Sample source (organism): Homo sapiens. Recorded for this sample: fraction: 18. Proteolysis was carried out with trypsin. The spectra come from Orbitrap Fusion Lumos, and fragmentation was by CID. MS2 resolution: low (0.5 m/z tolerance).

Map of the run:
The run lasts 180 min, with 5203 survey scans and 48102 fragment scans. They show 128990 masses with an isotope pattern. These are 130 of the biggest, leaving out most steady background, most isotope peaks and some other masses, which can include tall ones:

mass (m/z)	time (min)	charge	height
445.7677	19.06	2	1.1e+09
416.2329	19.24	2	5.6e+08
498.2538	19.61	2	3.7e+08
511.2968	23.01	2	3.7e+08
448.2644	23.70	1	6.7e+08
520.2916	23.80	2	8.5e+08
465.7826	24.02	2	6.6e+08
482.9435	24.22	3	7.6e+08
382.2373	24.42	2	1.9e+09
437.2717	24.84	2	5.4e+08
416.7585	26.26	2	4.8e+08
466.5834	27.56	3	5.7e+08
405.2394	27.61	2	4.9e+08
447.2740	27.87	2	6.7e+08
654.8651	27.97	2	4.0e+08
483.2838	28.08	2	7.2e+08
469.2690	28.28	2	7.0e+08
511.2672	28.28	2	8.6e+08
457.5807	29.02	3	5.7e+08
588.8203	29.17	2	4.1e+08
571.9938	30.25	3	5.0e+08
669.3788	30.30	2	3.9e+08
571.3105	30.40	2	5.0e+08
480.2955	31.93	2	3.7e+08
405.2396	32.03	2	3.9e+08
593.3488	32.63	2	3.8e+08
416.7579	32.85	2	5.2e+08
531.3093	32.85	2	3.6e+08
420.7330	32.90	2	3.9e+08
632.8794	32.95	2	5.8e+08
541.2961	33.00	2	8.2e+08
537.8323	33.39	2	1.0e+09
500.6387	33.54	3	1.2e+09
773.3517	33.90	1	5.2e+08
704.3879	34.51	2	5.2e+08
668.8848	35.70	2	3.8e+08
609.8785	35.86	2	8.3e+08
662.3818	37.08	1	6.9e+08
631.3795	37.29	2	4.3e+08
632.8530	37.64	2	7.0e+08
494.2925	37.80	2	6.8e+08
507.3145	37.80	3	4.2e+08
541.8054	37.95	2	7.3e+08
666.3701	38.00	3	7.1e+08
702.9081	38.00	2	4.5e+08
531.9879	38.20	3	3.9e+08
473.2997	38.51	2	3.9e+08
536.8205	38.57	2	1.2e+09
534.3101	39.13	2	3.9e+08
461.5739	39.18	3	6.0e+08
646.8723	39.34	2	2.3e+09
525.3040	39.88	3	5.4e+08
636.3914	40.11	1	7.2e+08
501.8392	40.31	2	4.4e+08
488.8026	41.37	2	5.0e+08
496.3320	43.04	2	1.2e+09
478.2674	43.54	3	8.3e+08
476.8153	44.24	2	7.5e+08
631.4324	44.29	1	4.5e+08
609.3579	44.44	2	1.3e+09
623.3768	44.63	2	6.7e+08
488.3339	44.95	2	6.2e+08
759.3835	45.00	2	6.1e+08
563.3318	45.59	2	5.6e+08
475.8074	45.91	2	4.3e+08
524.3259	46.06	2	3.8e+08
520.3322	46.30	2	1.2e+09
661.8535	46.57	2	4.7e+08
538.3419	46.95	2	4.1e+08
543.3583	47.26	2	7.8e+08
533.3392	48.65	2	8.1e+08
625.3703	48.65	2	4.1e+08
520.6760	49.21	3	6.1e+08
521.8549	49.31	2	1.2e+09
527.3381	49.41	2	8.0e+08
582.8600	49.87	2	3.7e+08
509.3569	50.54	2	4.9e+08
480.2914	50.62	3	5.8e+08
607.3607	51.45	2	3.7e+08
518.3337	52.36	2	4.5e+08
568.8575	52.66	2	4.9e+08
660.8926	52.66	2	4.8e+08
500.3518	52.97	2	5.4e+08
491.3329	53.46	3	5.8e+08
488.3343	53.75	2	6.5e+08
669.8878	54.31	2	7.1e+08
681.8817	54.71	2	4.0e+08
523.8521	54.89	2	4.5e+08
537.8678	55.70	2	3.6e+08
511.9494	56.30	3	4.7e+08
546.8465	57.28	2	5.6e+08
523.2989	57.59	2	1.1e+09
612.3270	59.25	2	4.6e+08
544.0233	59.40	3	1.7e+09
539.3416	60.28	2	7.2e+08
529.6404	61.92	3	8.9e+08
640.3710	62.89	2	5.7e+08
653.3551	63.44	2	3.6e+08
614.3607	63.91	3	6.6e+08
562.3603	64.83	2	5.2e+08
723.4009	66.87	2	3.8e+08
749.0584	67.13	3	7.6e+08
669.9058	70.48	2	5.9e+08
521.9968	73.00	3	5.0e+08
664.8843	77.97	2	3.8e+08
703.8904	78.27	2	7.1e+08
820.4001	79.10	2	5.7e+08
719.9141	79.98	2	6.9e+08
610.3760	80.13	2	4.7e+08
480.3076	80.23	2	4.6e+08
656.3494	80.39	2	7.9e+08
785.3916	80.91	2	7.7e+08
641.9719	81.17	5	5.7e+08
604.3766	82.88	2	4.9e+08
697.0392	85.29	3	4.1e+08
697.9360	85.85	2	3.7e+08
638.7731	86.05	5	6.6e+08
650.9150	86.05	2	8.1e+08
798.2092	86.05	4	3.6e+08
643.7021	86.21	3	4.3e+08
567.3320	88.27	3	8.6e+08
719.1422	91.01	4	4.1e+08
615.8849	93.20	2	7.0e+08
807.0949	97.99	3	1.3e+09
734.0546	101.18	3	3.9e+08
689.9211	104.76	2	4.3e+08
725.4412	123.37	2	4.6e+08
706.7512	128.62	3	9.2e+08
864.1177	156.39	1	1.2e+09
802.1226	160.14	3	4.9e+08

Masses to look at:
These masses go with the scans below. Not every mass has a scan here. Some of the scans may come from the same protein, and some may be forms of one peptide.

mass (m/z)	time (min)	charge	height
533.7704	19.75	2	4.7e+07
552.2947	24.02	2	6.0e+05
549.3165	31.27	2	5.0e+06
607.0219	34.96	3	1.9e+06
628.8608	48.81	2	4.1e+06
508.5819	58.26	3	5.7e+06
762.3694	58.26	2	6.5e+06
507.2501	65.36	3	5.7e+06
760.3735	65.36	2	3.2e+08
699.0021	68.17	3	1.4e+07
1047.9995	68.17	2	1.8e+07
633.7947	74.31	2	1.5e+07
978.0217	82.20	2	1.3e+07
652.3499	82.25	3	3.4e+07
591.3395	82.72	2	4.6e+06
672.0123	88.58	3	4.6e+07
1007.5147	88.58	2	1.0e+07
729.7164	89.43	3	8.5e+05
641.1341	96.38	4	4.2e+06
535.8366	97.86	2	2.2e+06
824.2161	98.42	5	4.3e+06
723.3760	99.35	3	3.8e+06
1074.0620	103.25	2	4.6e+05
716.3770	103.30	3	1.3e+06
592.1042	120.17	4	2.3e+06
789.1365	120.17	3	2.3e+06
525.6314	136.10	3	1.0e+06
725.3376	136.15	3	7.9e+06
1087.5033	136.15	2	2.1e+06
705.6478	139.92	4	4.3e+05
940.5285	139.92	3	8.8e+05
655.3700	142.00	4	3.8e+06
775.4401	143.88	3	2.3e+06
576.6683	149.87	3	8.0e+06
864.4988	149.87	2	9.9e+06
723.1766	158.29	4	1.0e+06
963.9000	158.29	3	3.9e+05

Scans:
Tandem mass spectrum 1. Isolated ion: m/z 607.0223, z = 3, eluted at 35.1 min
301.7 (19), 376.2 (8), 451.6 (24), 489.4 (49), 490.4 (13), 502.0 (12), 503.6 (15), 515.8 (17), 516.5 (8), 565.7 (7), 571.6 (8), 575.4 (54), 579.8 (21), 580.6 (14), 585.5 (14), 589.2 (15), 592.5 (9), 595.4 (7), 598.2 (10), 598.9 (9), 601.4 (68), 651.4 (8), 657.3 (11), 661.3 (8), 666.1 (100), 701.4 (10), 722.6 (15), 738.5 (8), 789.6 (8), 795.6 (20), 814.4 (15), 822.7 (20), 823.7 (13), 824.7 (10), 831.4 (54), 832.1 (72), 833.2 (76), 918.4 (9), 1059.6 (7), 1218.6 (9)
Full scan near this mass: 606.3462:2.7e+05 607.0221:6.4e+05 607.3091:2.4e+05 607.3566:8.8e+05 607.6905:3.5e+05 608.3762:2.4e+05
Leading candidate: [+229.1629]-NAK[+229.1629]EEQGDLK[+229.1629] (99%)
Protein: Zinc finger MYM-type protein 4 (ZMYM4, Q5VZL5)
Peak identities:
| m/z | ion |
|---|---|
| 376.2 | y1+ |
| 489.4 | y2+ |
| 490.4 | y2+ iso1 |
| 579.8 | b6++ |
| 601.4 | precursor-H2O+++ |
| 661.3 | y4+ |
| 666.1 | b8++ |
| 722.6 | b9++ |
| 738.5 | y9++ |
| 789.6 | y5+ |
| 918.4 | y6+ |

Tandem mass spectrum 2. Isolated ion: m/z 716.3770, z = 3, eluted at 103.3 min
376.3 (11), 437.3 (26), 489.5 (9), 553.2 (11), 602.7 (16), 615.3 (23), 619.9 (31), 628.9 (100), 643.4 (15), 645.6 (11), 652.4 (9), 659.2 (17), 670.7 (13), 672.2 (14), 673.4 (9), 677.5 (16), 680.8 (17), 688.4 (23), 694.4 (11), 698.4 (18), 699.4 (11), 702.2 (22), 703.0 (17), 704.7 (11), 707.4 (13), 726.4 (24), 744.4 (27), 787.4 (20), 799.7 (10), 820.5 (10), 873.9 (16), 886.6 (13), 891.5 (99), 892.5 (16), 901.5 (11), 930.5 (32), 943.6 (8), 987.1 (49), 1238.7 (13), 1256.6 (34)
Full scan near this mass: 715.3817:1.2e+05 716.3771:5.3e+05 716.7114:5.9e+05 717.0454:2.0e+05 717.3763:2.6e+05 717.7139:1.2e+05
Leading candidate: [+229.1629]-EQGVTFPSGDIQEQ[+0.9840]LIR (80%); alternatively [+229.1629]-EQGVTFPSGDIQ[+0.9840]EQLIR (10%)
Protein: Fatty acid synthase (FASN, P49327)
Peak identities for the leading candidate:
| m/z | ion |
|---|---|
| 615.3 | a4+ or b10-H2O++ |
| 619.9 | y11-H2O++ |
| 628.9 | y11++ |
| 643.4 | b4+ |
| 659.2 | y5+ |
| 680.8 | b11++ |
| 702.2 | y12++ |
| 726.4 | b5-H2O+ |
| 744.4 | b5+ |
| 787.4 | y6+ |
| 873.9 | b14++ |
| 891.5 | b6+ |
| 892.5 | b6+ iso1 |
| 930.5 | b15++ |
| 987.1 | b16++ |
| 1238.7 | y11-H2O+ |
| 1256.6 | y11+ |

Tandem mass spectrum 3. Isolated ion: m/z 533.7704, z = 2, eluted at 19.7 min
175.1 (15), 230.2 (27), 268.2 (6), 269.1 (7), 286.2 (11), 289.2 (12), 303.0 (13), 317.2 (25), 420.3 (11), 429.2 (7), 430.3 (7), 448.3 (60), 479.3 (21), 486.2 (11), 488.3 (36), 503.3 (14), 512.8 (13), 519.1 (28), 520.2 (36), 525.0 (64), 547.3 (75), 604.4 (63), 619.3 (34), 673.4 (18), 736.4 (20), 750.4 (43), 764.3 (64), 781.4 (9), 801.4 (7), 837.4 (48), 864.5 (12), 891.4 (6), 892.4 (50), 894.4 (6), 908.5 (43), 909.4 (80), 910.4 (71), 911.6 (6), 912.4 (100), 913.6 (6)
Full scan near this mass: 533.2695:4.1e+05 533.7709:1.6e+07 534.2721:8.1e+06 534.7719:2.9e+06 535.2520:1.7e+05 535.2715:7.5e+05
Leading candidate: [+229.1629]-SMVGC[+57.0215]QR (99%)
Protein: Fatty acid synthase (FASN, P49327)
Peak identities:
| m/z | ion |
|---|---|
| 175.1 | y1+ |
| 286.2 | y2-NH3+ |
| 289.2 | a1+ |
| 317.2 | b1+ |
| 420.3 | a2+ |
| 430.3 | b2-H2O+ |
| 448.3 | b2+ |
| 520.2 | y4+ |
| 525.0 | precursor-H2O++ |
| 547.3 | b3+ |
| 604.4 | b4+ |
| 619.3 | y5+ |
| 736.4 | a5+ |
| 750.4 | y6+ |
| 764.3 | b5+ |
| 864.5 | a6+ |
| 892.4 | b6+ |

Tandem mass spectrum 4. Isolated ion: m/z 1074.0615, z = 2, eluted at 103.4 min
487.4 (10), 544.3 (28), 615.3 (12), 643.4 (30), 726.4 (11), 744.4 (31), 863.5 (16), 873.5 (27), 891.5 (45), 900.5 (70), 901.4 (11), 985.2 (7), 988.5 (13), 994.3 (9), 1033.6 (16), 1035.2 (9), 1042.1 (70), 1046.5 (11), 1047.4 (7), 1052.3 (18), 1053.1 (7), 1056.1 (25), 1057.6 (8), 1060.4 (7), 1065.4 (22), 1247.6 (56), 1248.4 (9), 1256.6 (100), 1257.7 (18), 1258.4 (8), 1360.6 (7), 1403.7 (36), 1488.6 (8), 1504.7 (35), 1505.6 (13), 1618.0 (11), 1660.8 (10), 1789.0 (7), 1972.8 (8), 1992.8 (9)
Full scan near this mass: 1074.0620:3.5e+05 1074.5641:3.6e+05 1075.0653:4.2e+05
Leading candidate: [+229.1629]-EQGVTFPSGDIQEQ[+0.9840]LIR (85%)
Protein: Fatty acid synthase (FASN, P49327)
Peak identities:
| m/z | ion |
|---|---|
| 487.4 | b2+ |
| 544.3 | b3+ |
| 615.3 | a4+ |
| 643.4 | b4+ |
| 726.4 | b5-H2O+ |
| 744.4 | b5+ |
| 863.5 | a6+ |
| 873.5 | b6-H2O+ |
| 891.5 | b6+ |
| 900.5 | y7+ |
| 901.4 | y7+ iso1 |
| 988.5 | b7+ |
| 1057.6 | b8-H2O+ |
| 1065.4 | precursor-H2O++ |
| 1247.6 | b10+ |
| 1256.6 | y11+ |
| 1257.7 | y11+ iso1 |
| 1360.6 | b11+ |
| 1403.7 | y12+ |
| 1488.6 | b12+ |
| 1504.7 | y13+ |
| 1505.6 | y13+ iso1 |
| 1660.8 | y15+ |
| 1789.0 | y16+ |
| 1972.8 | b16+ |

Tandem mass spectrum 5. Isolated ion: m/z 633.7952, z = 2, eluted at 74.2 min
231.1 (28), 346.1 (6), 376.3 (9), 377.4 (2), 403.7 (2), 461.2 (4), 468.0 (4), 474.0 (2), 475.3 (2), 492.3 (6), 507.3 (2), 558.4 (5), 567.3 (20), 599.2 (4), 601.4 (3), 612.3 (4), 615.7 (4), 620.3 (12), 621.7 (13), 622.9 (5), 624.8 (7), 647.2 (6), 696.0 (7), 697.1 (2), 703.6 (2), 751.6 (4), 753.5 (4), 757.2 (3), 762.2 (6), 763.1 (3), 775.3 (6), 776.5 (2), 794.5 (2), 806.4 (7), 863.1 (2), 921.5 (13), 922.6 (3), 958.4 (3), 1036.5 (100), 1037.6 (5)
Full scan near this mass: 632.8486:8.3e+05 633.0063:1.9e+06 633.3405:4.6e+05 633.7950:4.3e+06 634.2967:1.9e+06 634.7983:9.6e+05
Leading candidate: [+229.1629]-VYQWDDPD (99%)
Protein: Fatty acid synthase (FASN, P49327)
Peak identities:
| m/z | ion |
|---|---|
| 231.1 | y2+ |
| 346.1 | y3+ |
| 461.2 | y4+ |
| 475.3 | b2-NH3+ |
| 492.3 | b2+ |
| 620.3 | b3+ |
| 624.8 | precursor-H2O++ |
| 647.2 | y5+ |
| 757.2 | y6-H2O+ |
| 775.3 | y6+ |
| 806.4 | b4+ |
| 921.5 | b5+ |
| 922.6 | b5+ iso1 |
| 1036.5 | b6+ |
| 1037.6 | b6+ iso1 |

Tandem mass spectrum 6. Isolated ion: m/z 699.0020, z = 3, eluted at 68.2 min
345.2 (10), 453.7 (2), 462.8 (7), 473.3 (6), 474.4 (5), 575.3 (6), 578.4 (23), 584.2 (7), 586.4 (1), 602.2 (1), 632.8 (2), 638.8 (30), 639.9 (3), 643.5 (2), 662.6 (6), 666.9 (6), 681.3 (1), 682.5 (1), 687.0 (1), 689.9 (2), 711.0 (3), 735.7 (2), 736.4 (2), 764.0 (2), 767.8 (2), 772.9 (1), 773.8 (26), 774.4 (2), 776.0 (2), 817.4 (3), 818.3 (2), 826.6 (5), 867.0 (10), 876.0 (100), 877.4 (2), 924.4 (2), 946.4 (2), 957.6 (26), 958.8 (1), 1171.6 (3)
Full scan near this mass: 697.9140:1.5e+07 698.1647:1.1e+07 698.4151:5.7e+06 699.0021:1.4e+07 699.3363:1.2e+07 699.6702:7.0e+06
Leading candidate: [+229.1629]-HAQPTC[+57.0215]PGAQLC[+57.0215]TVYY (99%)
Protein: Fatty acid synthase (FASN, P49327)
Peak identities:
| m/z | ion |
|---|---|
| 345.2 | y2+ |
| 462.8 | b6++ |
| 575.3 | b9++ |
| 638.8 | b10++ or b15+++ |
| 776.0 | b12++ |
| 817.4 | b13-H2O++ |
| 826.6 | b13++ |
| 867.0 | b14-H2O++ |
| 876.0 | b14++ |
| 946.4 | y7+ |
| 957.6 | b15++ |
| 1171.6 | y10+ |

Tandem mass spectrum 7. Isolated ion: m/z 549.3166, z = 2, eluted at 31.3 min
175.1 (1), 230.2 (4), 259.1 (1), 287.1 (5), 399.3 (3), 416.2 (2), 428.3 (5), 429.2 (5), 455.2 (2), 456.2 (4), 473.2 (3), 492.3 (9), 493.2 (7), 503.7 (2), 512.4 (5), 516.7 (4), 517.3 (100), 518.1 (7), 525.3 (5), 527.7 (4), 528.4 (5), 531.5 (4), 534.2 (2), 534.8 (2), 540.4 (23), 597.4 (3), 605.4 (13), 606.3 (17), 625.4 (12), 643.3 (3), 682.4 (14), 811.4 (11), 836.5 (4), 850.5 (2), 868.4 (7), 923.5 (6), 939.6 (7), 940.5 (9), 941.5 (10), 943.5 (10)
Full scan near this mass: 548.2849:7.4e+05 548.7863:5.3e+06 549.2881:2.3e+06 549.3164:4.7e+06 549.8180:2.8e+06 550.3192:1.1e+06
Leading candidate: [+229.1629]-GPAGLGPGSR (99%)
Protein: Protein DENND6A (DENND6A, Q8IWF6)
Peak identities:
| m/z | ion |
|---|---|
| 175.1 | y1+ |
| 259.1 | a1+ |
| 287.1 | b1+ |
| 399.3 | y4-NH3+ |
| 416.2 | y4+ |
| 456.2 | y5-NH3+ |
| 473.2 | y5+ |
| 512.4 | b4+ |
| 540.4 | precursor-H2O++ |
| 597.4 | a5+ |
| 625.4 | b5+ |
| 643.3 | y7+ |
| 682.4 | b6+ |
| 811.4 | y9+ |
| 836.5 | b8+ |
| 923.5 | b9+ |

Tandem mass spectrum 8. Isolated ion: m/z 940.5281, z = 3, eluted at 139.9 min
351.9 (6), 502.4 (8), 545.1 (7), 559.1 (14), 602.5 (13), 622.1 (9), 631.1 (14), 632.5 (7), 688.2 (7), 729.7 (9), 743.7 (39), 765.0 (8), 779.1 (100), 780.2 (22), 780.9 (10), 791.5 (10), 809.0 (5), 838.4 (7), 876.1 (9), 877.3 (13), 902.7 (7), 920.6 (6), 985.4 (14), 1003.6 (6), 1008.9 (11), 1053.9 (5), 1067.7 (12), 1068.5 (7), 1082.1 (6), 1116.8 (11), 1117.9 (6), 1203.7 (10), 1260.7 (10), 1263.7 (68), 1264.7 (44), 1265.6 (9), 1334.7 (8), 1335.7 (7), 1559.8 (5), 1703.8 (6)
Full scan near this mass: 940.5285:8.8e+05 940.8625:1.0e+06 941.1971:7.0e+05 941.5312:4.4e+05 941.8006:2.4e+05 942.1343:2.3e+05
Leading candidate: [+229.1629]-K[+229.1629]DTVTISGPQAPVFEFVEQLR (99%)
Protein: Fatty acid synthase (FASN, P49327)
Peak identities:
| m/z | ion |
|---|---|
| 351.9 | b2++ |
| 502.4 | b5++ |
| 559.1 | b6++ |
| 602.5 | b7++ |
| 622.1 | b8-H2O++ |
| 631.1 | b8++ |
| 632.5 | y10++ |
| 743.7 | b10++ |
| 779.1 | b11++ |
| 780.9 | y13++ |
| 791.5 | y6+ |
| 809.0 | y14++ |
| 877.3 | b13++ |
| 902.7 | b4+ |
| 920.6 | y7+ |
| 1003.6 | b5+ |
| 1008.9 | y18++ |
| 1067.7 | y8+ |
| 1068.5 | y8+ iso1 |
| 1116.8 | b6+ |
| 1117.9 | b6+ iso1 |
| 1203.7 | b7+ |
| 1260.7 | b8+ |
| 1263.7 | y10+ |
| 1264.7 | y10+ iso1 |
| 1334.7 | y11+ |
| 1335.7 | y11+ iso1 |
| 1559.8 | y13+ |
| 1703.8 | y15+ |

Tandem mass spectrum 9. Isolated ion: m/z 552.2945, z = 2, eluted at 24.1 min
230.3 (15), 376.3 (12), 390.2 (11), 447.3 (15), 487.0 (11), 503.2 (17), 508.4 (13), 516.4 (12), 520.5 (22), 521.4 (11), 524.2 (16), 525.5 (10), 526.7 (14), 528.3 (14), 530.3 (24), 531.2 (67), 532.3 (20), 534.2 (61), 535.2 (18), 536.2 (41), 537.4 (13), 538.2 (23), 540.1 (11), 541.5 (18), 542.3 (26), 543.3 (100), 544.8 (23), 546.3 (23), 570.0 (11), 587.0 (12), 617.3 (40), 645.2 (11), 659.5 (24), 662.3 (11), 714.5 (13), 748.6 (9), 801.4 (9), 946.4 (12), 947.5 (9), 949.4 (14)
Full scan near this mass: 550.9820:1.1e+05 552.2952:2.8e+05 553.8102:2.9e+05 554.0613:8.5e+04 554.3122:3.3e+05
Leading candidate: [+229.1629]-C[+57.0215]LNPSQR (98%)
Protein: Zinc finger protein 611 (ZNF611, Q8N823)
Peak identities:
| m/z | ion |
|---|---|
| 390.2 | y3+ or b1+ |
| 503.2 | b2+ |
| 543.3 | precursor-H2O++ |
| 617.3 | b3+ |
| 714.5 | y6+ or b4+ |
| 801.4 | b5+ |

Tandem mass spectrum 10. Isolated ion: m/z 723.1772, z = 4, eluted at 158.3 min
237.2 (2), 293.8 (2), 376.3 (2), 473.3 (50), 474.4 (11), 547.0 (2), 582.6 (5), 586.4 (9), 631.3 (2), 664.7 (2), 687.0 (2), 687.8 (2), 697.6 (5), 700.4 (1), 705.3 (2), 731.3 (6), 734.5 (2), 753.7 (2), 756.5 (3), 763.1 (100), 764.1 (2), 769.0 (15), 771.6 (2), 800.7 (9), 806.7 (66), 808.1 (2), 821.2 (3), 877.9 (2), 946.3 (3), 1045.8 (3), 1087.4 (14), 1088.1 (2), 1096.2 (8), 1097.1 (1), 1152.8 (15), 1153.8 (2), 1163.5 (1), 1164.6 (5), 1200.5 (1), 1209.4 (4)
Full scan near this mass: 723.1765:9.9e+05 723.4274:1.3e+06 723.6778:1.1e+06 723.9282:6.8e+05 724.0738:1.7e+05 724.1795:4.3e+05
Leading candidate: [+229.1629]-GVEQLPVVFEDVVLHQATILPK[+229.1629] (90%)
Protein: Fatty acid synthase (FASN, P49327)
Peak identities:
| m/z | ion |
|---|---|
| 237.2 | y2++ |
| 293.8 | y3++ |
| 376.3 | y1+ |
| 473.3 | y2+ |
| 474.4 | y2+ iso1 |
| 586.4 | y3+ |
| 756.5 | b5+ |
| 800.7 | y5+ |
| 821.2 | b13++ |
| 877.9 | b14++ |
| 946.3 | b15++ |
| 1045.8 | b17++ |
| 1087.4 | b18-H2O++ |
| 1096.2 | b18++ |
| 1152.8 | b19++ |
| 1209.4 | b20++ |

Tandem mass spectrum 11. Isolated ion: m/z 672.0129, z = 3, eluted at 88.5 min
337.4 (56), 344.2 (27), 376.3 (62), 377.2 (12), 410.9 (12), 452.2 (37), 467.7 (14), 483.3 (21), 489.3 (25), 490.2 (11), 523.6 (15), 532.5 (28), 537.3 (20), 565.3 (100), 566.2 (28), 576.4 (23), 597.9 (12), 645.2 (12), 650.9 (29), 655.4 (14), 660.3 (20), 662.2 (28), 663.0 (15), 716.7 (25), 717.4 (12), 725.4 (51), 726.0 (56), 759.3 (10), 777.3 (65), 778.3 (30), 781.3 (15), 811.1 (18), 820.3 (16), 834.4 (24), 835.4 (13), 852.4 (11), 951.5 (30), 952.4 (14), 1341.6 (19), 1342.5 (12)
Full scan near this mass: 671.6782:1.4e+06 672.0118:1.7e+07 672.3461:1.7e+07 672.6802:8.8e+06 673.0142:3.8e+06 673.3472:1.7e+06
Leading candidate: [+229.1629]-AC[+47.9847]LDTAVENM[+15.9949]PSLK[+229.1629] (85%)
Protein: Fatty acid synthase (FASN, P49327)
Peak identities:
| m/z | ion |
|---|---|
| 337.4 | y4++ |
| 376.3 | y1+ |
| 377.2 | y1+ iso1 |
| 410.9 | y5++ |
| 452.2 | b2+ |
| 489.3 | y2+ |
| 490.2 | y2+ iso1 |
| 532.5 | y7++ |
| 537.3 | a3+ |
| 565.3 | b3+ |
| 566.2 | b3+ iso1 |
| 576.4 | y3+ |
| 597.9 | b9++ |
| 655.4 | y4-H2O+ |
| 662.2 | b4-H2O+ or b10-H2O++ |
| 725.4 | y11++ |
| 781.3 | b5+ |
| 811.1 | b13-H2O++ |
| 820.3 | y5+ or b13++ |
| 834.4 | b6-H2O+ |
| 835.4 | b6-H2O+ iso1 |
| 852.4 | b6+ |
| 951.5 | b7+ |
| 952.4 | b7+ iso1 |
| 1341.6 | b10+ |
| 1342.5 | b10+ iso1 |

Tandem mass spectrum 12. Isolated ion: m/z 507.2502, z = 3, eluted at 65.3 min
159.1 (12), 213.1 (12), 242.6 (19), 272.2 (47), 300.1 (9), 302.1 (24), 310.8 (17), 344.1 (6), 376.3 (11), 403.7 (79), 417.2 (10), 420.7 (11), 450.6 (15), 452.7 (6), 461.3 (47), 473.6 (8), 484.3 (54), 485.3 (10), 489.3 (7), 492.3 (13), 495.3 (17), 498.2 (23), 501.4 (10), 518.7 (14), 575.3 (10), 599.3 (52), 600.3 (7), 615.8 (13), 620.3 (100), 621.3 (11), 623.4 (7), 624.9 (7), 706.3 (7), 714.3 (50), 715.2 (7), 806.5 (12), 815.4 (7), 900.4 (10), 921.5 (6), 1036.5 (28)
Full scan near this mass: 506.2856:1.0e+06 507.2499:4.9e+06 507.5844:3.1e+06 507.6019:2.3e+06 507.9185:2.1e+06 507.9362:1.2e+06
Compared with scan 5, the neutral mass is about 253.15 Da heavier. Recurring here: scan 5's b2+, b3+, b4+, b5+ and b6+. Shifted by that mass: that scan's y2+ to 484.3 (y4+ here), y3+ to 599.3 (y5+ here), y4+ to 714.3 (y6+ here), y5+ to 900.4 (y7+ here).
Leading candidate: [+229.1629]-VYQWDDPDPR (99%)
Protein: Fatty acid synthase (FASN, P49327)
Peak identities:
| m/z | ion |
|---|---|
| 159.1 | immonium W |
| 242.6 | y4++ |
| 272.2 | y2+ |
| 300.1 | y5++ |
| 310.8 | b3++ |
| 403.7 | b4++ |
| 450.6 | y7++ |
| 461.3 | b5++ |
| 484.3 | y4+ |
| 485.3 | y4+ iso1 |
| 492.3 | b2+ |
| 501.4 | precursor-H2O+++ |
| 518.7 | b6++ |
| 599.3 | y5+ |
| 600.3 | y5+ iso1 |
| 615.8 | b8-H2O++ |
| 620.3 | b3+ |
| 621.3 | b3+ iso1 |
| 624.9 | b8++ |
| 714.3 | y6+ |
| 715.2 | y6+ iso1 |
| 806.5 | b4+ |
| 900.4 | y7+ |
| 921.5 | b5+ |
| 1036.5 | b6+ |

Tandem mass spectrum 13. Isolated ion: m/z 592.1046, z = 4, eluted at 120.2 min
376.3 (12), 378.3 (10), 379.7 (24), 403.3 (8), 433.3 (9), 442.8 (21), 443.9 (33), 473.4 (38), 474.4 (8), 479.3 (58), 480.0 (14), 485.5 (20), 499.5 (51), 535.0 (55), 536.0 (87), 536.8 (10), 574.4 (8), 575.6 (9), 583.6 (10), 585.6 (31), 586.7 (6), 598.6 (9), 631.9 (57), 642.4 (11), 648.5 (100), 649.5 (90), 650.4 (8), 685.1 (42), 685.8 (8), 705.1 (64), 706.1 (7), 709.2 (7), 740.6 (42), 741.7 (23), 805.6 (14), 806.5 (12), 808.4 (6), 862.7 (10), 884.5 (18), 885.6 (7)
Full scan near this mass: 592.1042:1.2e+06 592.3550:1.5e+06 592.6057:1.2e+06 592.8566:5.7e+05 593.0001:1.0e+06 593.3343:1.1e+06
Leading candidate: [+229.1629]-GNLQLELAQVLAQERPK[+229.1629] (99%)
Protein: Fatty acid synthase (FASN, P49327)
Peak identities:
| m/z | ion |
|---|---|
| 376.3 | y1+ |
| 379.7 | y4++ |
| 443.9 | y5++ |
| 473.4 | y2+ |
| 474.4 | y2+ iso1 |
| 479.3 | y6++ |
| 535.0 | b8++ |
| 536.0 | y7++ |
| 575.6 | y13+++ |
| 585.6 | y8++ |
| 642.4 | b4+ |
| 648.5 | b10++ |
| 685.1 | y10++ |
| 705.1 | b11++ |
| 740.6 | b12++ |
| 862.7 | y13++ |
| 884.5 | b6+ |
| 885.6 | b6+ iso1 |

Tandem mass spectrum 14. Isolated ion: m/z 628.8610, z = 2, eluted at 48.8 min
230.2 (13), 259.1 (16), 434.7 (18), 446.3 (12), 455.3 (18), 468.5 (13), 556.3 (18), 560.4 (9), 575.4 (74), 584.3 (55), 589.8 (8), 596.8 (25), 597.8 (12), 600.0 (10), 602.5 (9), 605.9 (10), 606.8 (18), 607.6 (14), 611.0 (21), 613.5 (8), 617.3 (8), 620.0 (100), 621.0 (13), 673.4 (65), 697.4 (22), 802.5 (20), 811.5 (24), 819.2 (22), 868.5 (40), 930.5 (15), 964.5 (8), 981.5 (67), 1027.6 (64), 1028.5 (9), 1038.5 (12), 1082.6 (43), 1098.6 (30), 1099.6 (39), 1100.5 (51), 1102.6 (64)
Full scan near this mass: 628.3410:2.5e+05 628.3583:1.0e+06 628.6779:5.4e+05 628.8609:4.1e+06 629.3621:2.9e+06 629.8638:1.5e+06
Leading candidate: [+229.1629]-PQELNGITR (99%)
Protein: Fatty acid synthase (FASN, P49327)
Peak identities:
| m/z | ion |
|---|---|
| 259.1 | y2-NH3+ |
| 446.3 | y4+ |
| 455.3 | b2+ |
| 556.3 | a3+ |
| 560.4 | y5+ |
| 584.3 | b3+ |
| 620.0 | precursor-H2O++ |
| 673.4 | y6+ |
| 697.4 | b4+ |
| 802.5 | y7+ |
| 811.5 | b5+ |
| 868.5 | b6+ |
| 930.5 | y8+ |
| 964.5 | b7-NH3+ |
| 981.5 | b7+ |
| 1082.6 | b8+ |

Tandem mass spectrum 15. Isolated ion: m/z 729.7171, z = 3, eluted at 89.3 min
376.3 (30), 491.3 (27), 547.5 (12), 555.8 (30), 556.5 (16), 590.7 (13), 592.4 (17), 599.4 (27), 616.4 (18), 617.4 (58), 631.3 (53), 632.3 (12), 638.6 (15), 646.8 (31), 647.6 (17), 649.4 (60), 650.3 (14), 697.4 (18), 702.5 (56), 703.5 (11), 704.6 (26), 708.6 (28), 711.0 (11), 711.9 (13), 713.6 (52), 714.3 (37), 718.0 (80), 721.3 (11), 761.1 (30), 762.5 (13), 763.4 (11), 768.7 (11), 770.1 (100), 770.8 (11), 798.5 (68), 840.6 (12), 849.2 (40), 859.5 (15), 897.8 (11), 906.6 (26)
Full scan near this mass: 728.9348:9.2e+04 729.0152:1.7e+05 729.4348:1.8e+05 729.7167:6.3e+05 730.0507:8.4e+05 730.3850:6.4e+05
Leading candidate: [+229.1629]-VGW[+3.9949]STM[+15.9949]QASLDLGTDK[+229.1629] (35%)
Protein: ATP-dependent RNA helicase DDX1 (DDX1, Q92499), if the peptide is right
Peak identities:
| m/z | ion |
|---|---|
| 376.3 | y1+ |
| 491.3 | y2+ |
| 555.8 | b8++ |
| 592.4 | y3+ |
| 599.4 | b9++ |
| 646.8 | b10-H2O++ |
| 649.4 | y4+ |
| 650.3 | y4+ iso1 |
| 713.6 | b11++ |
| 762.5 | y5+ |
| 770.1 | b12++ |
| 798.5 | b13++ |
| 849.2 | b14++ |
| 859.5 | y6-H2O+ |
| 906.6 | b15++ |

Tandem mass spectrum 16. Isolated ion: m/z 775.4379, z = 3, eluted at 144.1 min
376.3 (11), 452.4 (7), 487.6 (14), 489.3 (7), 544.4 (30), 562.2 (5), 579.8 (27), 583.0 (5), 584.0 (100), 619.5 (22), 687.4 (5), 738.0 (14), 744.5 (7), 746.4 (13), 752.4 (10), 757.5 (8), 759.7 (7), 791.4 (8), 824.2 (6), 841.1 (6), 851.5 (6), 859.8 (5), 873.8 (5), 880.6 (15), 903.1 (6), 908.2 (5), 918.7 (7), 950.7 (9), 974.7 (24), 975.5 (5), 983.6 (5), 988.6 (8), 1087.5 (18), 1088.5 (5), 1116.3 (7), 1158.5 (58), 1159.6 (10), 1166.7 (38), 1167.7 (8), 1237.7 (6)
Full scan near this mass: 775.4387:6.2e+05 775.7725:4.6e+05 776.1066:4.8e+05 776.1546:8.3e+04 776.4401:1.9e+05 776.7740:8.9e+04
Leading candidate: [+229.1629]-SYFM[+15.9949]EAIAPPLLQELK[+229.1629] (99%)
Protein: Fatty acid synthase (FASN, P49327)
Peak identities:
| m/z | ion |
|---|---|
| 376.3 | y1+ |
| 487.6 | b6++ |
| 489.3 | y2+ |
| 544.4 | b7++ |
| 579.8 | b8++ |
| 584.0 | y8++ |
| 619.5 | y9++ or b9-H2O++ |
| 746.4 | y4+ |
| 918.7 | b14++ |
| 1087.5 | b7+ |
| 1088.5 | b7+ iso1 |
| 1158.5 | b8+ |
| 1159.6 | b8+ iso1 |
| 1166.7 | y8+ |
| 1167.7 | y8+ iso1 |
| 1237.7 | y9+ |

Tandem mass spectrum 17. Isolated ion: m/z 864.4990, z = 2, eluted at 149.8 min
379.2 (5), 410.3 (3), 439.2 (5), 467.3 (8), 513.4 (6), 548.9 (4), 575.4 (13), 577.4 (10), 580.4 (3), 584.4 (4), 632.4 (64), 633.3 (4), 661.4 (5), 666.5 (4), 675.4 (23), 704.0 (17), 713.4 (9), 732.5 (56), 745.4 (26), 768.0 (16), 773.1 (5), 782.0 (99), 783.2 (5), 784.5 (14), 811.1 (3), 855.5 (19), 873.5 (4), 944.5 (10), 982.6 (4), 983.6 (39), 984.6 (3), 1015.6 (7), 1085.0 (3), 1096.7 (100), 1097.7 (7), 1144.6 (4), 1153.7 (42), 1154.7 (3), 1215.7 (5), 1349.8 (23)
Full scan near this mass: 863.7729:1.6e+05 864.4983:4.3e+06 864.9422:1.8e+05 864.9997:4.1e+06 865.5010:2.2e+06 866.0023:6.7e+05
Leading candidate: [+229.1629]-GLIAEAAQLGPVGGVF (99%)
Protein: Fatty acid synthase (FASN, P49327)
Peak identities:
| m/z | ion |
|---|---|
| 379.2 | y4+ |
| 513.4 | b3+ |
| 575.4 | y6+ |
| 584.4 | b4+ |
| 632.4 | y7+ |
| 633.3 | y7+ iso1 |
| 713.4 | b5+ |
| 745.4 | y8+ |
| 784.5 | b6+ |
| 873.5 | y9+ |
| 944.5 | y10+ |
| 983.6 | b8+ |
| 984.6 | b8+ iso1 |
| 1015.6 | y11+ |
| 1096.7 | b9+ |
| 1097.7 | b9+ iso1 |
| 1144.6 | y12+ |
| 1153.7 | b10+ |
| 1154.7 | b10+ iso1 |
| 1215.7 | y13+ |
| 1349.8 | b12+ |

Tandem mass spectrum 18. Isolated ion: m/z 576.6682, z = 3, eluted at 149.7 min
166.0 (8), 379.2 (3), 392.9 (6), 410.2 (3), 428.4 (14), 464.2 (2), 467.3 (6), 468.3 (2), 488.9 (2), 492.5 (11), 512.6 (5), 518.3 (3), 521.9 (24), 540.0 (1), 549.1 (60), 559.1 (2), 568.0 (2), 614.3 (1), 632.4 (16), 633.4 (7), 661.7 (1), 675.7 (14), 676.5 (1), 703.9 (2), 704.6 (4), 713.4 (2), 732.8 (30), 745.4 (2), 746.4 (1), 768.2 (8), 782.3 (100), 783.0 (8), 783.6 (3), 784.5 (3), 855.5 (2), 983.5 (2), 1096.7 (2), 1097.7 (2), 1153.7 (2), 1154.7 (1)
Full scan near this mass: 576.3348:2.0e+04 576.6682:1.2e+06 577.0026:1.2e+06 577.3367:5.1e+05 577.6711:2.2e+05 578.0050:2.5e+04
The same neutral mass as scan 17, at another charge and at about the same time. Shared peaks include that scan's b5+, b6+, b8+, b9+, b10+, y4+, y7+ and y8+.
Leading candidate: [+229.1629]-GLIAEAAQLGPVGGVF (90%)
Protein: Fatty acid synthase (FASN, P49327)
Peak identities:
| m/z | ion |
|---|---|
| 166.0 | y1+ |
| 379.2 | y4+ |
| 428.4 | b7++ or y9-H2O++ |
| 492.5 | b8++ |
| 549.1 | b9++ |
| 632.4 | y7+ |
| 633.4 | y7+ iso1 |
| 675.7 | b12++ |
| 703.9 | b13++ |
| 713.4 | b5+ |
| 732.8 | b14++ |
| 745.4 | y8+ |
| 746.4 | y8+ iso1 |
| 782.3 | b15++ |
| 784.5 | b6+ |
| 855.5 | b7+ |
| 983.5 | b8+ |
| 1096.7 | b9+ |
| 1097.7 | b9+ iso1 |
| 1153.7 | b10+ |
| 1154.7 | b10+ iso1 |

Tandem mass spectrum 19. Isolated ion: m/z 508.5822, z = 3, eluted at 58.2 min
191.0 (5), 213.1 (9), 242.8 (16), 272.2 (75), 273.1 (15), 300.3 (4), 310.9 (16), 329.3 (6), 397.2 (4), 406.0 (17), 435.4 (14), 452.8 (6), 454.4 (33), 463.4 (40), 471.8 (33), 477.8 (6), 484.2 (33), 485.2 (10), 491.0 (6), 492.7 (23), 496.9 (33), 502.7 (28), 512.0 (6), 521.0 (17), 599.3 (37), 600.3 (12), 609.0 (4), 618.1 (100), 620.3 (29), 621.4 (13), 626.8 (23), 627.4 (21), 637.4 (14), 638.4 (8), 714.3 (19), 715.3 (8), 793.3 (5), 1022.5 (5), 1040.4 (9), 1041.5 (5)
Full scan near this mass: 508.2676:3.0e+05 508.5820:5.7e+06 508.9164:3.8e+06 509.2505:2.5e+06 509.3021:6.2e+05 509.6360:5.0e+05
Compared with scan 12, this peptide measures about 4.00 Da heavier. The peaks in common include scan 12's b3+, b3++, y2+, y4+, y4++, y5+, y5++ and y6+. Shifted by that mass, divided by the ion's charge: scan 12's b5++ to 463.4, b6+ to 1040.4, b6++ to 521.0, b8++ to 626.8, y7++ to 452.8.
Leading candidate: [+229.1629]-VYQW[+3.9949]DDPDPR (90%)
Protein: Fatty acid synthase (FASN, P49327)
Peak identities:
| m/z | ion |
|---|---|
| 242.8 | y4++ |
| 272.2 | y2+ |
| 300.3 | y5++ |
| 310.9 | b3++ |
| 329.3 | b1+ |
| 452.8 | y7++ |
| 454.4 | b5-H2O++ |
| 463.4 | b5++ |
| 484.2 | y4+ |
| 485.2 | y4+ iso1 |
| 502.7 | precursor-H2O+++ |
| 521.0 | b6++ |
| 599.3 | y5+ |
| 600.3 | y5+ iso1 |
| 618.1 | b8-H2O++ |
| 620.3 | b3+ |
| 621.4 | b3+ iso1 |
| 626.8 | b8++ |
| 714.3 | y6+ |
| 715.3 | y6+ iso1 |
| 793.3 | b4-NH3+ |
| 1022.5 | b6-H2O+ |
| 1040.4 | b6+ |
| 1041.5 | b6+ iso1 |

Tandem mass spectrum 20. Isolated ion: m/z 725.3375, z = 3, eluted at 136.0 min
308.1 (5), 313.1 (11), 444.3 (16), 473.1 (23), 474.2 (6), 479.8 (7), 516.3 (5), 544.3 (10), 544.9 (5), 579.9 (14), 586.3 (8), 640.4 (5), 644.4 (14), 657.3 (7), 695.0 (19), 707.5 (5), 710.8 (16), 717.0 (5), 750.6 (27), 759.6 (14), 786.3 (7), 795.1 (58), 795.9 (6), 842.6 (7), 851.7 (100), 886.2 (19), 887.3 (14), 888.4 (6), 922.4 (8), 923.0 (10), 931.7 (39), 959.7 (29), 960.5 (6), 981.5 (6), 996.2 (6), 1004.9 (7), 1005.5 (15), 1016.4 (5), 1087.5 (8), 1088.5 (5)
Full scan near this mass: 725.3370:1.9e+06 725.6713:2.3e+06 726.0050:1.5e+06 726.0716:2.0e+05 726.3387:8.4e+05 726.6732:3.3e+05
Leading candidate: [+229.1629]-LTPGC[+57.0215]EAEAETEAIC[+57.0215]FF (90%)
Protein: Fatty acid synthase (FASN, P49327)
Peak identities:
| m/z | ion |
|---|---|
| 313.1 | y2+ |
| 444.3 | b2+ |
| 473.1 | y3+ |
| 474.2 | y3+ iso1 |
| 544.3 | b8++ |
| 579.9 | b9++ |
| 586.3 | y4+ |
| 644.4 | b10++ |
| 657.3 | y5+ |
| 695.0 | b11++ |
| 750.6 | b12-H2O++ |
| 759.6 | b12++ |
| 786.3 | y6+ |
| 795.1 | b13++ |
| 851.7 | b14++ |
| 922.4 | b15-H2O++ |
| 931.7 | b15++ |
| 1004.9 | b16++ |
| 1016.4 | y8+ |
| 1087.5 | y9+ or b8+ |

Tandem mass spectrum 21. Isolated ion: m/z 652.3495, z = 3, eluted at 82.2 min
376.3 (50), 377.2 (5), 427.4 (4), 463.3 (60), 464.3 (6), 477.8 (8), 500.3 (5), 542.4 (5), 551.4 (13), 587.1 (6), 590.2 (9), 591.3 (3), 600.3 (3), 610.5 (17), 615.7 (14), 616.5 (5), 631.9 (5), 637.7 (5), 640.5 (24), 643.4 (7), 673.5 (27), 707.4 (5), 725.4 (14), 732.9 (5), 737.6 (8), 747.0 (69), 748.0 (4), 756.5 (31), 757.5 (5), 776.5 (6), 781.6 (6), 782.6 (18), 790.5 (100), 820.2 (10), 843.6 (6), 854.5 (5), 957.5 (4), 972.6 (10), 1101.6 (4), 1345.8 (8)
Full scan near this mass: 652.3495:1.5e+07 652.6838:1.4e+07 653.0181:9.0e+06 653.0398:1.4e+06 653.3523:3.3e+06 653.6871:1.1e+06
Leading candidate: [+229.1629]-LAGATISEEEDFSK[+229.1629] (99%)
Protein: Integrin beta-6 (ITGB6, P18564)
Peak identities:
| m/z | ion |
|---|---|
| 376.3 | y1+ |
| 377.2 | y1+ iso1 |
| 463.3 | y2+ |
| 464.3 | y2+ iso1 |
| 477.8 | b8-H2O++ |
| 542.4 | b4+ |
| 551.4 | b9++ |
| 600.3 | y8++ |
| 610.5 | y3+ |
| 615.7 | b10++ |
| 643.4 | b5+ |
| 673.5 | b11++ |
| 725.4 | y4+ |
| 747.0 | b12++ |
| 756.5 | b6+ |
| 757.5 | b6+ iso1 |
| 781.6 | b13-H2O++ |
| 790.5 | b13++ |
| 843.6 | b7+ |
| 854.5 | y5+ |
| 972.6 | b8+ |
| 1101.6 | b9+ |
| 1345.8 | b11+ |

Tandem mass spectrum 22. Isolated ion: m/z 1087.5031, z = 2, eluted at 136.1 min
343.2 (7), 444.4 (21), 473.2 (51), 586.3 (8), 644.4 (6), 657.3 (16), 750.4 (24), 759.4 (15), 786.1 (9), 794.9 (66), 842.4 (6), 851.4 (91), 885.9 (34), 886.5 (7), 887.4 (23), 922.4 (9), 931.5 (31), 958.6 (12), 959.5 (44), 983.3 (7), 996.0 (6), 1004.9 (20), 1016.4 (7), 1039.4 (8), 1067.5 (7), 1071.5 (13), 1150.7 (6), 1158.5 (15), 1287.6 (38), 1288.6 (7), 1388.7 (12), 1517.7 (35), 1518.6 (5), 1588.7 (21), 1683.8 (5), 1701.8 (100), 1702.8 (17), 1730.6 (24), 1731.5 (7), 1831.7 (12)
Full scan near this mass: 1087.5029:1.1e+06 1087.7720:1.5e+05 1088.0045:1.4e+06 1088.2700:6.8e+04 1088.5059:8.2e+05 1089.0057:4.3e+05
Same neutral mass as scan 20, at another charge and at about the same time. Shared peaks include scan 20's b2+, y3+, y4+, y5+ and y8+.
Leading candidate: [+229.1629]-LTPGC[+57.0215]EAEAETEAIC[+57.0215]FF (99%)
Protein: Fatty acid synthase (FASN, P49327)
Peak identities:
| m/z | ion |
|---|---|
| 343.2 | b1+ |
| 444.4 | b2+ |
| 473.2 | y3+ |
| 586.3 | y4+ |
| 657.3 | y5+ |
| 887.4 | y7+ or b6+ |
| 958.6 | b7+ |
| 1016.4 | y8+ |
| 1158.5 | b9+ |
| 1287.6 | y11+ |
| 1288.6 | y11+ iso1 |
| 1388.7 | b11+ |
| 1517.7 | b12+ |
| 1518.6 | b12+ iso1 |
| 1588.7 | b13+ |
| 1683.8 | b14-H2O+ |
| 1701.8 | b14+ |
| 1702.8 | b14+ iso1 |
| 1730.6 | y15+ |
| 1731.5 | y15+ iso1 |
| 1831.7 | y16+ |

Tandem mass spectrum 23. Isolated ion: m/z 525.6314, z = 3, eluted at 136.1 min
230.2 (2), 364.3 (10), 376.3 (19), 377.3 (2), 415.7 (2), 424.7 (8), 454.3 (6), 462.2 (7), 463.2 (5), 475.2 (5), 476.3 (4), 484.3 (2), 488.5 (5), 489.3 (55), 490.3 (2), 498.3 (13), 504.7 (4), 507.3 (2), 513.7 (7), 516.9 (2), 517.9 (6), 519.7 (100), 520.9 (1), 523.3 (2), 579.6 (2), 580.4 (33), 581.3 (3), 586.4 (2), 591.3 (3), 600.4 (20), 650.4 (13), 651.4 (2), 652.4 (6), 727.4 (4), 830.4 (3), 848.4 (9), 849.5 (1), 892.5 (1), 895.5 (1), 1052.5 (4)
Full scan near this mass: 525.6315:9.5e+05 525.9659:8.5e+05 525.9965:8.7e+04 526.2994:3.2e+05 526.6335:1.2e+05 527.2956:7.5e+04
Leading candidate: [+229.1629]-FC[+57.0215]LPTFGFK[+229.1629] (99%)
Protein: Integrin beta-6 (ITGB6, P18564)
Peak identities:
| m/z | ion |
|---|---|
| 364.3 | y4++ |
| 376.3 | y1+ |
| 415.7 | b5-H2O++ |
| 424.7 | b5++ |
| 454.3 | y6-H2O++ |
| 489.3 | b6-H2O++ |
| 498.3 | b6++ |
| 517.9 | b7-H2O++ |
| 523.3 | y2+ |
| 580.4 | y3+ |
| 581.3 | y3+ iso1 |
| 650.4 | b3+ |
| 651.4 | b3+ iso1 |
| 727.4 | y4+ |
| 830.4 | b5-H2O+ |
| 848.4 | b5+ |
| 849.5 | b5+ iso1 |
| 1052.5 | b7+ |

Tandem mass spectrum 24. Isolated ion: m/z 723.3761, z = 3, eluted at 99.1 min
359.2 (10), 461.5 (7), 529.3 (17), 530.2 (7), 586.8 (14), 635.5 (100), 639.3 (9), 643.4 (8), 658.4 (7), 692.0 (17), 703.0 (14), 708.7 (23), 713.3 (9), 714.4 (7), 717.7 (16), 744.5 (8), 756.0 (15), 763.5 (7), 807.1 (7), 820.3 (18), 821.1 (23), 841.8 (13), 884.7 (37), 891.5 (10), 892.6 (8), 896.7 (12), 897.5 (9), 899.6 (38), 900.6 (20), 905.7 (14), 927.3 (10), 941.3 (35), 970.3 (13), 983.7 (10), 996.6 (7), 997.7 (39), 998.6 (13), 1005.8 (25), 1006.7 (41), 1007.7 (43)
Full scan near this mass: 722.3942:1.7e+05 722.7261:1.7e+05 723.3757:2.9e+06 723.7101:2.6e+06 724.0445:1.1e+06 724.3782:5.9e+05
Relative to scan 4, the neutral mass is about 21.00 Da heavier. The peaks in common include that scan's b4+, b5+ and b6+.
Leading candidate: [+229.1629]-EQGVTFPSGDIQEQLIR and a sodium ion in place of a proton (+21.982 Da), position not fixed by the fragments (90%)
Protein: Fatty acid synthase (FASN, P49327)
Peak identities:
| m/z | ion |
|---|---|
| 359.2 | b1+ |
| 529.3 | y4+ |
| 530.2 | y4+ iso1 |
| 635.5 | b10++ |
| 639.3 | y11++ |
| 643.4 | b4+ |
| 658.4 | y5+ |
| 692.0 | b11++ |
| 713.3 | y12++ |
| 717.7 | precursor-H2O+++ |
| 744.5 | b5+ |
| 756.0 | b12++ |
| 763.5 | y13++ |
| 820.3 | b13++ |
| 841.8 | y15++ |
| 884.7 | b14++ |
| 891.5 | b6+ |
| 892.6 | b6+ iso1 |
| 896.7 | y16-H2O++ |
| 899.6 | y7+ |
| 900.6 | y7+ iso1 |
| 905.7 | y16++ |
| 941.3 | b15++ |
| 997.7 | b16++ |

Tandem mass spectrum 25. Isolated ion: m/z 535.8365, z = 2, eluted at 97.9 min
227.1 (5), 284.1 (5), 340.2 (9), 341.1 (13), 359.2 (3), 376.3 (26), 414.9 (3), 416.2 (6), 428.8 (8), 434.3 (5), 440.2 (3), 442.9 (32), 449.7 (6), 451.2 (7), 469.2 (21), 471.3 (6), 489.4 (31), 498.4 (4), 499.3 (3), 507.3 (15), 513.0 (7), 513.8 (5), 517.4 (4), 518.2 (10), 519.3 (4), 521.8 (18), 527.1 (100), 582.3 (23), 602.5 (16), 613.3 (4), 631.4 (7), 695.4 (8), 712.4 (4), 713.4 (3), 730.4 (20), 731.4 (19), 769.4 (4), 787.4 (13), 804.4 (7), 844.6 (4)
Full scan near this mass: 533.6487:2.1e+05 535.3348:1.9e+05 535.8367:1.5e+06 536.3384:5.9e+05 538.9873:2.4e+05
Leading candidate: [+42.0106]-PSEILLK[+229.1629] (85%); alternatively [+42.0106]-PSIELLK[+229.1629] (10%)
Protein: F-box only protein 15 (FBXO15, Q8NCQ5)
Peak identities for the leading candidate:
| m/z | ion |
|---|---|
| 227.1 | b2+ |
| 359.2 | y1-NH3+ |
| 376.3 | y1+ |
| 451.2 | b4-H2O+ |
| 469.2 | b4+ |
| 471.3 | y2-H2O+ |
| 489.4 | y2+ |
| 527.1 | precursor-H2O++ |
| 582.3 | b5+ |
| 602.5 | y3+ |
| 695.4 | b6+ |
| 844.6 | y5+ |

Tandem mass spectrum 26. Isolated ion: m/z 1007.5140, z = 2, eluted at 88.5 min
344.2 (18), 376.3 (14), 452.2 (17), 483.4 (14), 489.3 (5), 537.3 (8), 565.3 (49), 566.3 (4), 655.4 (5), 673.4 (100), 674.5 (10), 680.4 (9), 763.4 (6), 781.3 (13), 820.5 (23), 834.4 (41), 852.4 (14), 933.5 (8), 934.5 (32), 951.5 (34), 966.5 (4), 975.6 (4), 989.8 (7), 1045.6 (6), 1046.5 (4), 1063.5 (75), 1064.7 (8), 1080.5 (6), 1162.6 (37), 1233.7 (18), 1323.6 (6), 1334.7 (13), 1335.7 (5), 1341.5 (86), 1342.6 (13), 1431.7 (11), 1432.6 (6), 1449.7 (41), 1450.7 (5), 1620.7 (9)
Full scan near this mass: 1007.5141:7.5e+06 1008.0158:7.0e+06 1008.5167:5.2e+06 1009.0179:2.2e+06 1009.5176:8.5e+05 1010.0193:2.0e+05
Same neutral mass as scan 11, in a different charge state and at about the same time. The peaks in common include scan 11's b2+, b3+, b5+, b6+, b7+, b10+, y1+ and y2+.
Leading candidate: [+229.1629]-AC[+47.9847]LDTAVENM[+15.9949]PSLK[+229.1629] (90%)
Protein: Fatty acid synthase (FASN, P49327)
Peak identities:
| m/z | ion |
|---|---|
| 376.3 | y1+ |
| 452.2 | b2+ |
| 489.3 | y2+ |
| 537.3 | a3+ |
| 565.3 | b3+ |
| 566.3 | b3+ iso1 |
| 655.4 | y4-H2O+ |
| 673.4 | y4+ |
| 674.5 | y4+ iso1 |
| 680.4 | b4+ |
| 763.4 | b5-H2O+ |
| 781.3 | b5+ |
| 820.5 | y5+ |
| 834.4 | b6-H2O+ |
| 852.4 | b6+ |
| 933.5 | b7-H2O+ |
| 934.5 | y6+ |
| 951.5 | b7+ |
| 1045.6 | y7-H2O+ |
| 1063.5 | y7+ |
| 1064.7 | y7+ iso1 |
| 1080.5 | b8+ |
| 1162.6 | y8+ |
| 1233.7 | y9+ |
| 1323.6 | b10-H2O+ |
| 1334.7 | y10+ |
| 1335.7 | y10+ iso1 |
| 1341.5 | b10+ |
| 1342.6 | b10+ iso1 |
| 1431.7 | y11-H2O+ |
| 1449.7 | y11+ |
| 1450.7 | y11+ iso1 |
| 1620.7 | b13-H2O+ |

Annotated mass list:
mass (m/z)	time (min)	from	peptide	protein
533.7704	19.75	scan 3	[+229.1629]-SMVGC[+57.0215]QR	FASN
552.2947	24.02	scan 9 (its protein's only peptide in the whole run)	[+229.1629]-C[+57.0215]LNPSQR	ZNF611 (rests on one peptide)
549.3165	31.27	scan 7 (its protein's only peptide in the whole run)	[+229.1629]-GPAGLGPGSR	DENND6A (rests on one peptide)
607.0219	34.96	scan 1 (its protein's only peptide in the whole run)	[+229.1629]-NAK[+229.1629]EEQGDLK[+229.1629]	ZMYM4 (rests on one peptide)
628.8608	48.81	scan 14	[+229.1629]-PQELNGITR	FASN
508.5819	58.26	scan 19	[+229.1629]-VYQW[+3.9949]DDPDPR	FASN
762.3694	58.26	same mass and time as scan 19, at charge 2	[+229.1629]-VYQW[+3.9949]DDPDPR	FASN
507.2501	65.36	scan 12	[+229.1629]-VYQWDDPDPR	FASN
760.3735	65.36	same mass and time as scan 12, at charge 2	[+229.1629]-VYQWDDPDPR	FASN
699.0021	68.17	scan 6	[+229.1629]-HAQPTC[+57.0215]PGAQLC[+57.0215]TVYY	FASN
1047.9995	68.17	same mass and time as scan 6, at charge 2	[+229.1629]-HAQPTC[+57.0215]PGAQLC[+57.0215]TVYY	FASN
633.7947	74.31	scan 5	[+229.1629]-VYQWDDPD	FASN
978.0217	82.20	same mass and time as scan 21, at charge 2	[+229.1629]-LAGATISEEEDFSK[+229.1629]	ITGB6
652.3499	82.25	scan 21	[+229.1629]-LAGATISEEEDFSK[+229.1629]	ITGB6
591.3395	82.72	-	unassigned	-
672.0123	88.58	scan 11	[+229.1629]-AC[+47.9847]LDTAVENM[+15.9949]PSLK[+229.1629]	FASN
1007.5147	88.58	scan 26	[+229.1629]-AC[+47.9847]LDTAVENM[+15.9949]PSLK[+229.1629]	FASN
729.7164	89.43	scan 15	[+229.1629]-VGW[+3.9949]STM[+15.9949]QASLDLGTDK[+229.1629] (only a guess)	DDX1, if the peptide is right
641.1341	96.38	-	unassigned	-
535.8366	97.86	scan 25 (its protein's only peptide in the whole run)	[+42.0106]-PSEILLK[+229.1629]	FBXO15 (rests on one peptide)
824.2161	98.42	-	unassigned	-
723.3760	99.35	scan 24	[+229.1629]-EQGVTFPSGDIQEQLIR plus a sodium ion in place of a proton (+21.982 Da), site not determined	FASN
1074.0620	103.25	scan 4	[+229.1629]-EQGVTFPSGDIQEQ[+0.9840]LIR	FASN
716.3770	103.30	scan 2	[+229.1629]-EQGVTFPSGDIQEQ[+0.9840]LIR (site uncertain)	FASN
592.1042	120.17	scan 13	[+229.1629]-GNLQLELAQVLAQERPK[+229.1629]	FASN
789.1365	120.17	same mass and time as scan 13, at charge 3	[+229.1629]-GNLQLELAQVLAQERPK[+229.1629]	FASN
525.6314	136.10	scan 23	[+229.1629]-FC[+57.0215]LPTFGFK[+229.1629]	ITGB6
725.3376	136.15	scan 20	[+229.1629]-LTPGC[+57.0215]EAEAETEAIC[+57.0215]FF	FASN
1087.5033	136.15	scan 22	[+229.1629]-LTPGC[+57.0215]EAEAETEAIC[+57.0215]FF	FASN
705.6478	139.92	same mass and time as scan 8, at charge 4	[+229.1629]-K[+229.1629]DTVTISGPQAPVFEFVEQLR	FASN
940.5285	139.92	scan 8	[+229.1629]-K[+229.1629]DTVTISGPQAPVFEFVEQLR	FASN
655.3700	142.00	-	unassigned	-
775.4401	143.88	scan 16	[+229.1629]-SYFM[+15.9949]EAIAPPLLQELK[+229.1629]	FASN
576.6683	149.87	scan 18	[+229.1629]-GLIAEAAQLGPVGGVF	FASN
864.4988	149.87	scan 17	[+229.1629]-GLIAEAAQLGPVGGVF	FASN
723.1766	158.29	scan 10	[+229.1629]-GVEQLPVVFEDVVLHQATILPK[+229.1629]	FASN
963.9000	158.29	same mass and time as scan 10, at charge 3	[+229.1629]-GVEQLPVVFEDVVLHQATILPK[+229.1629]	FASN

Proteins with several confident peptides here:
- Scans 2, 3, 4, 5, 6, 8, 10, 11, 12, 13, 14, 16, 17, 18, 19, 20, 22, 24 and 26: 13 peptides of Fatty acid synthase (FASN, P49327). These scans cover residues 131-137, 258-274, 302-310, 646-666, 684-699, 906-927, 958-967, 1192-1208, 1226-1239, 1553-1568, 1954-1969 and 2355-2371 of its 2511 residues.
- Scans 21 and 23: 2 peptides of Integrin beta-6 (ITGB6, P18564). These scans cover residues 203-211 and 651-664 of its 788 residues.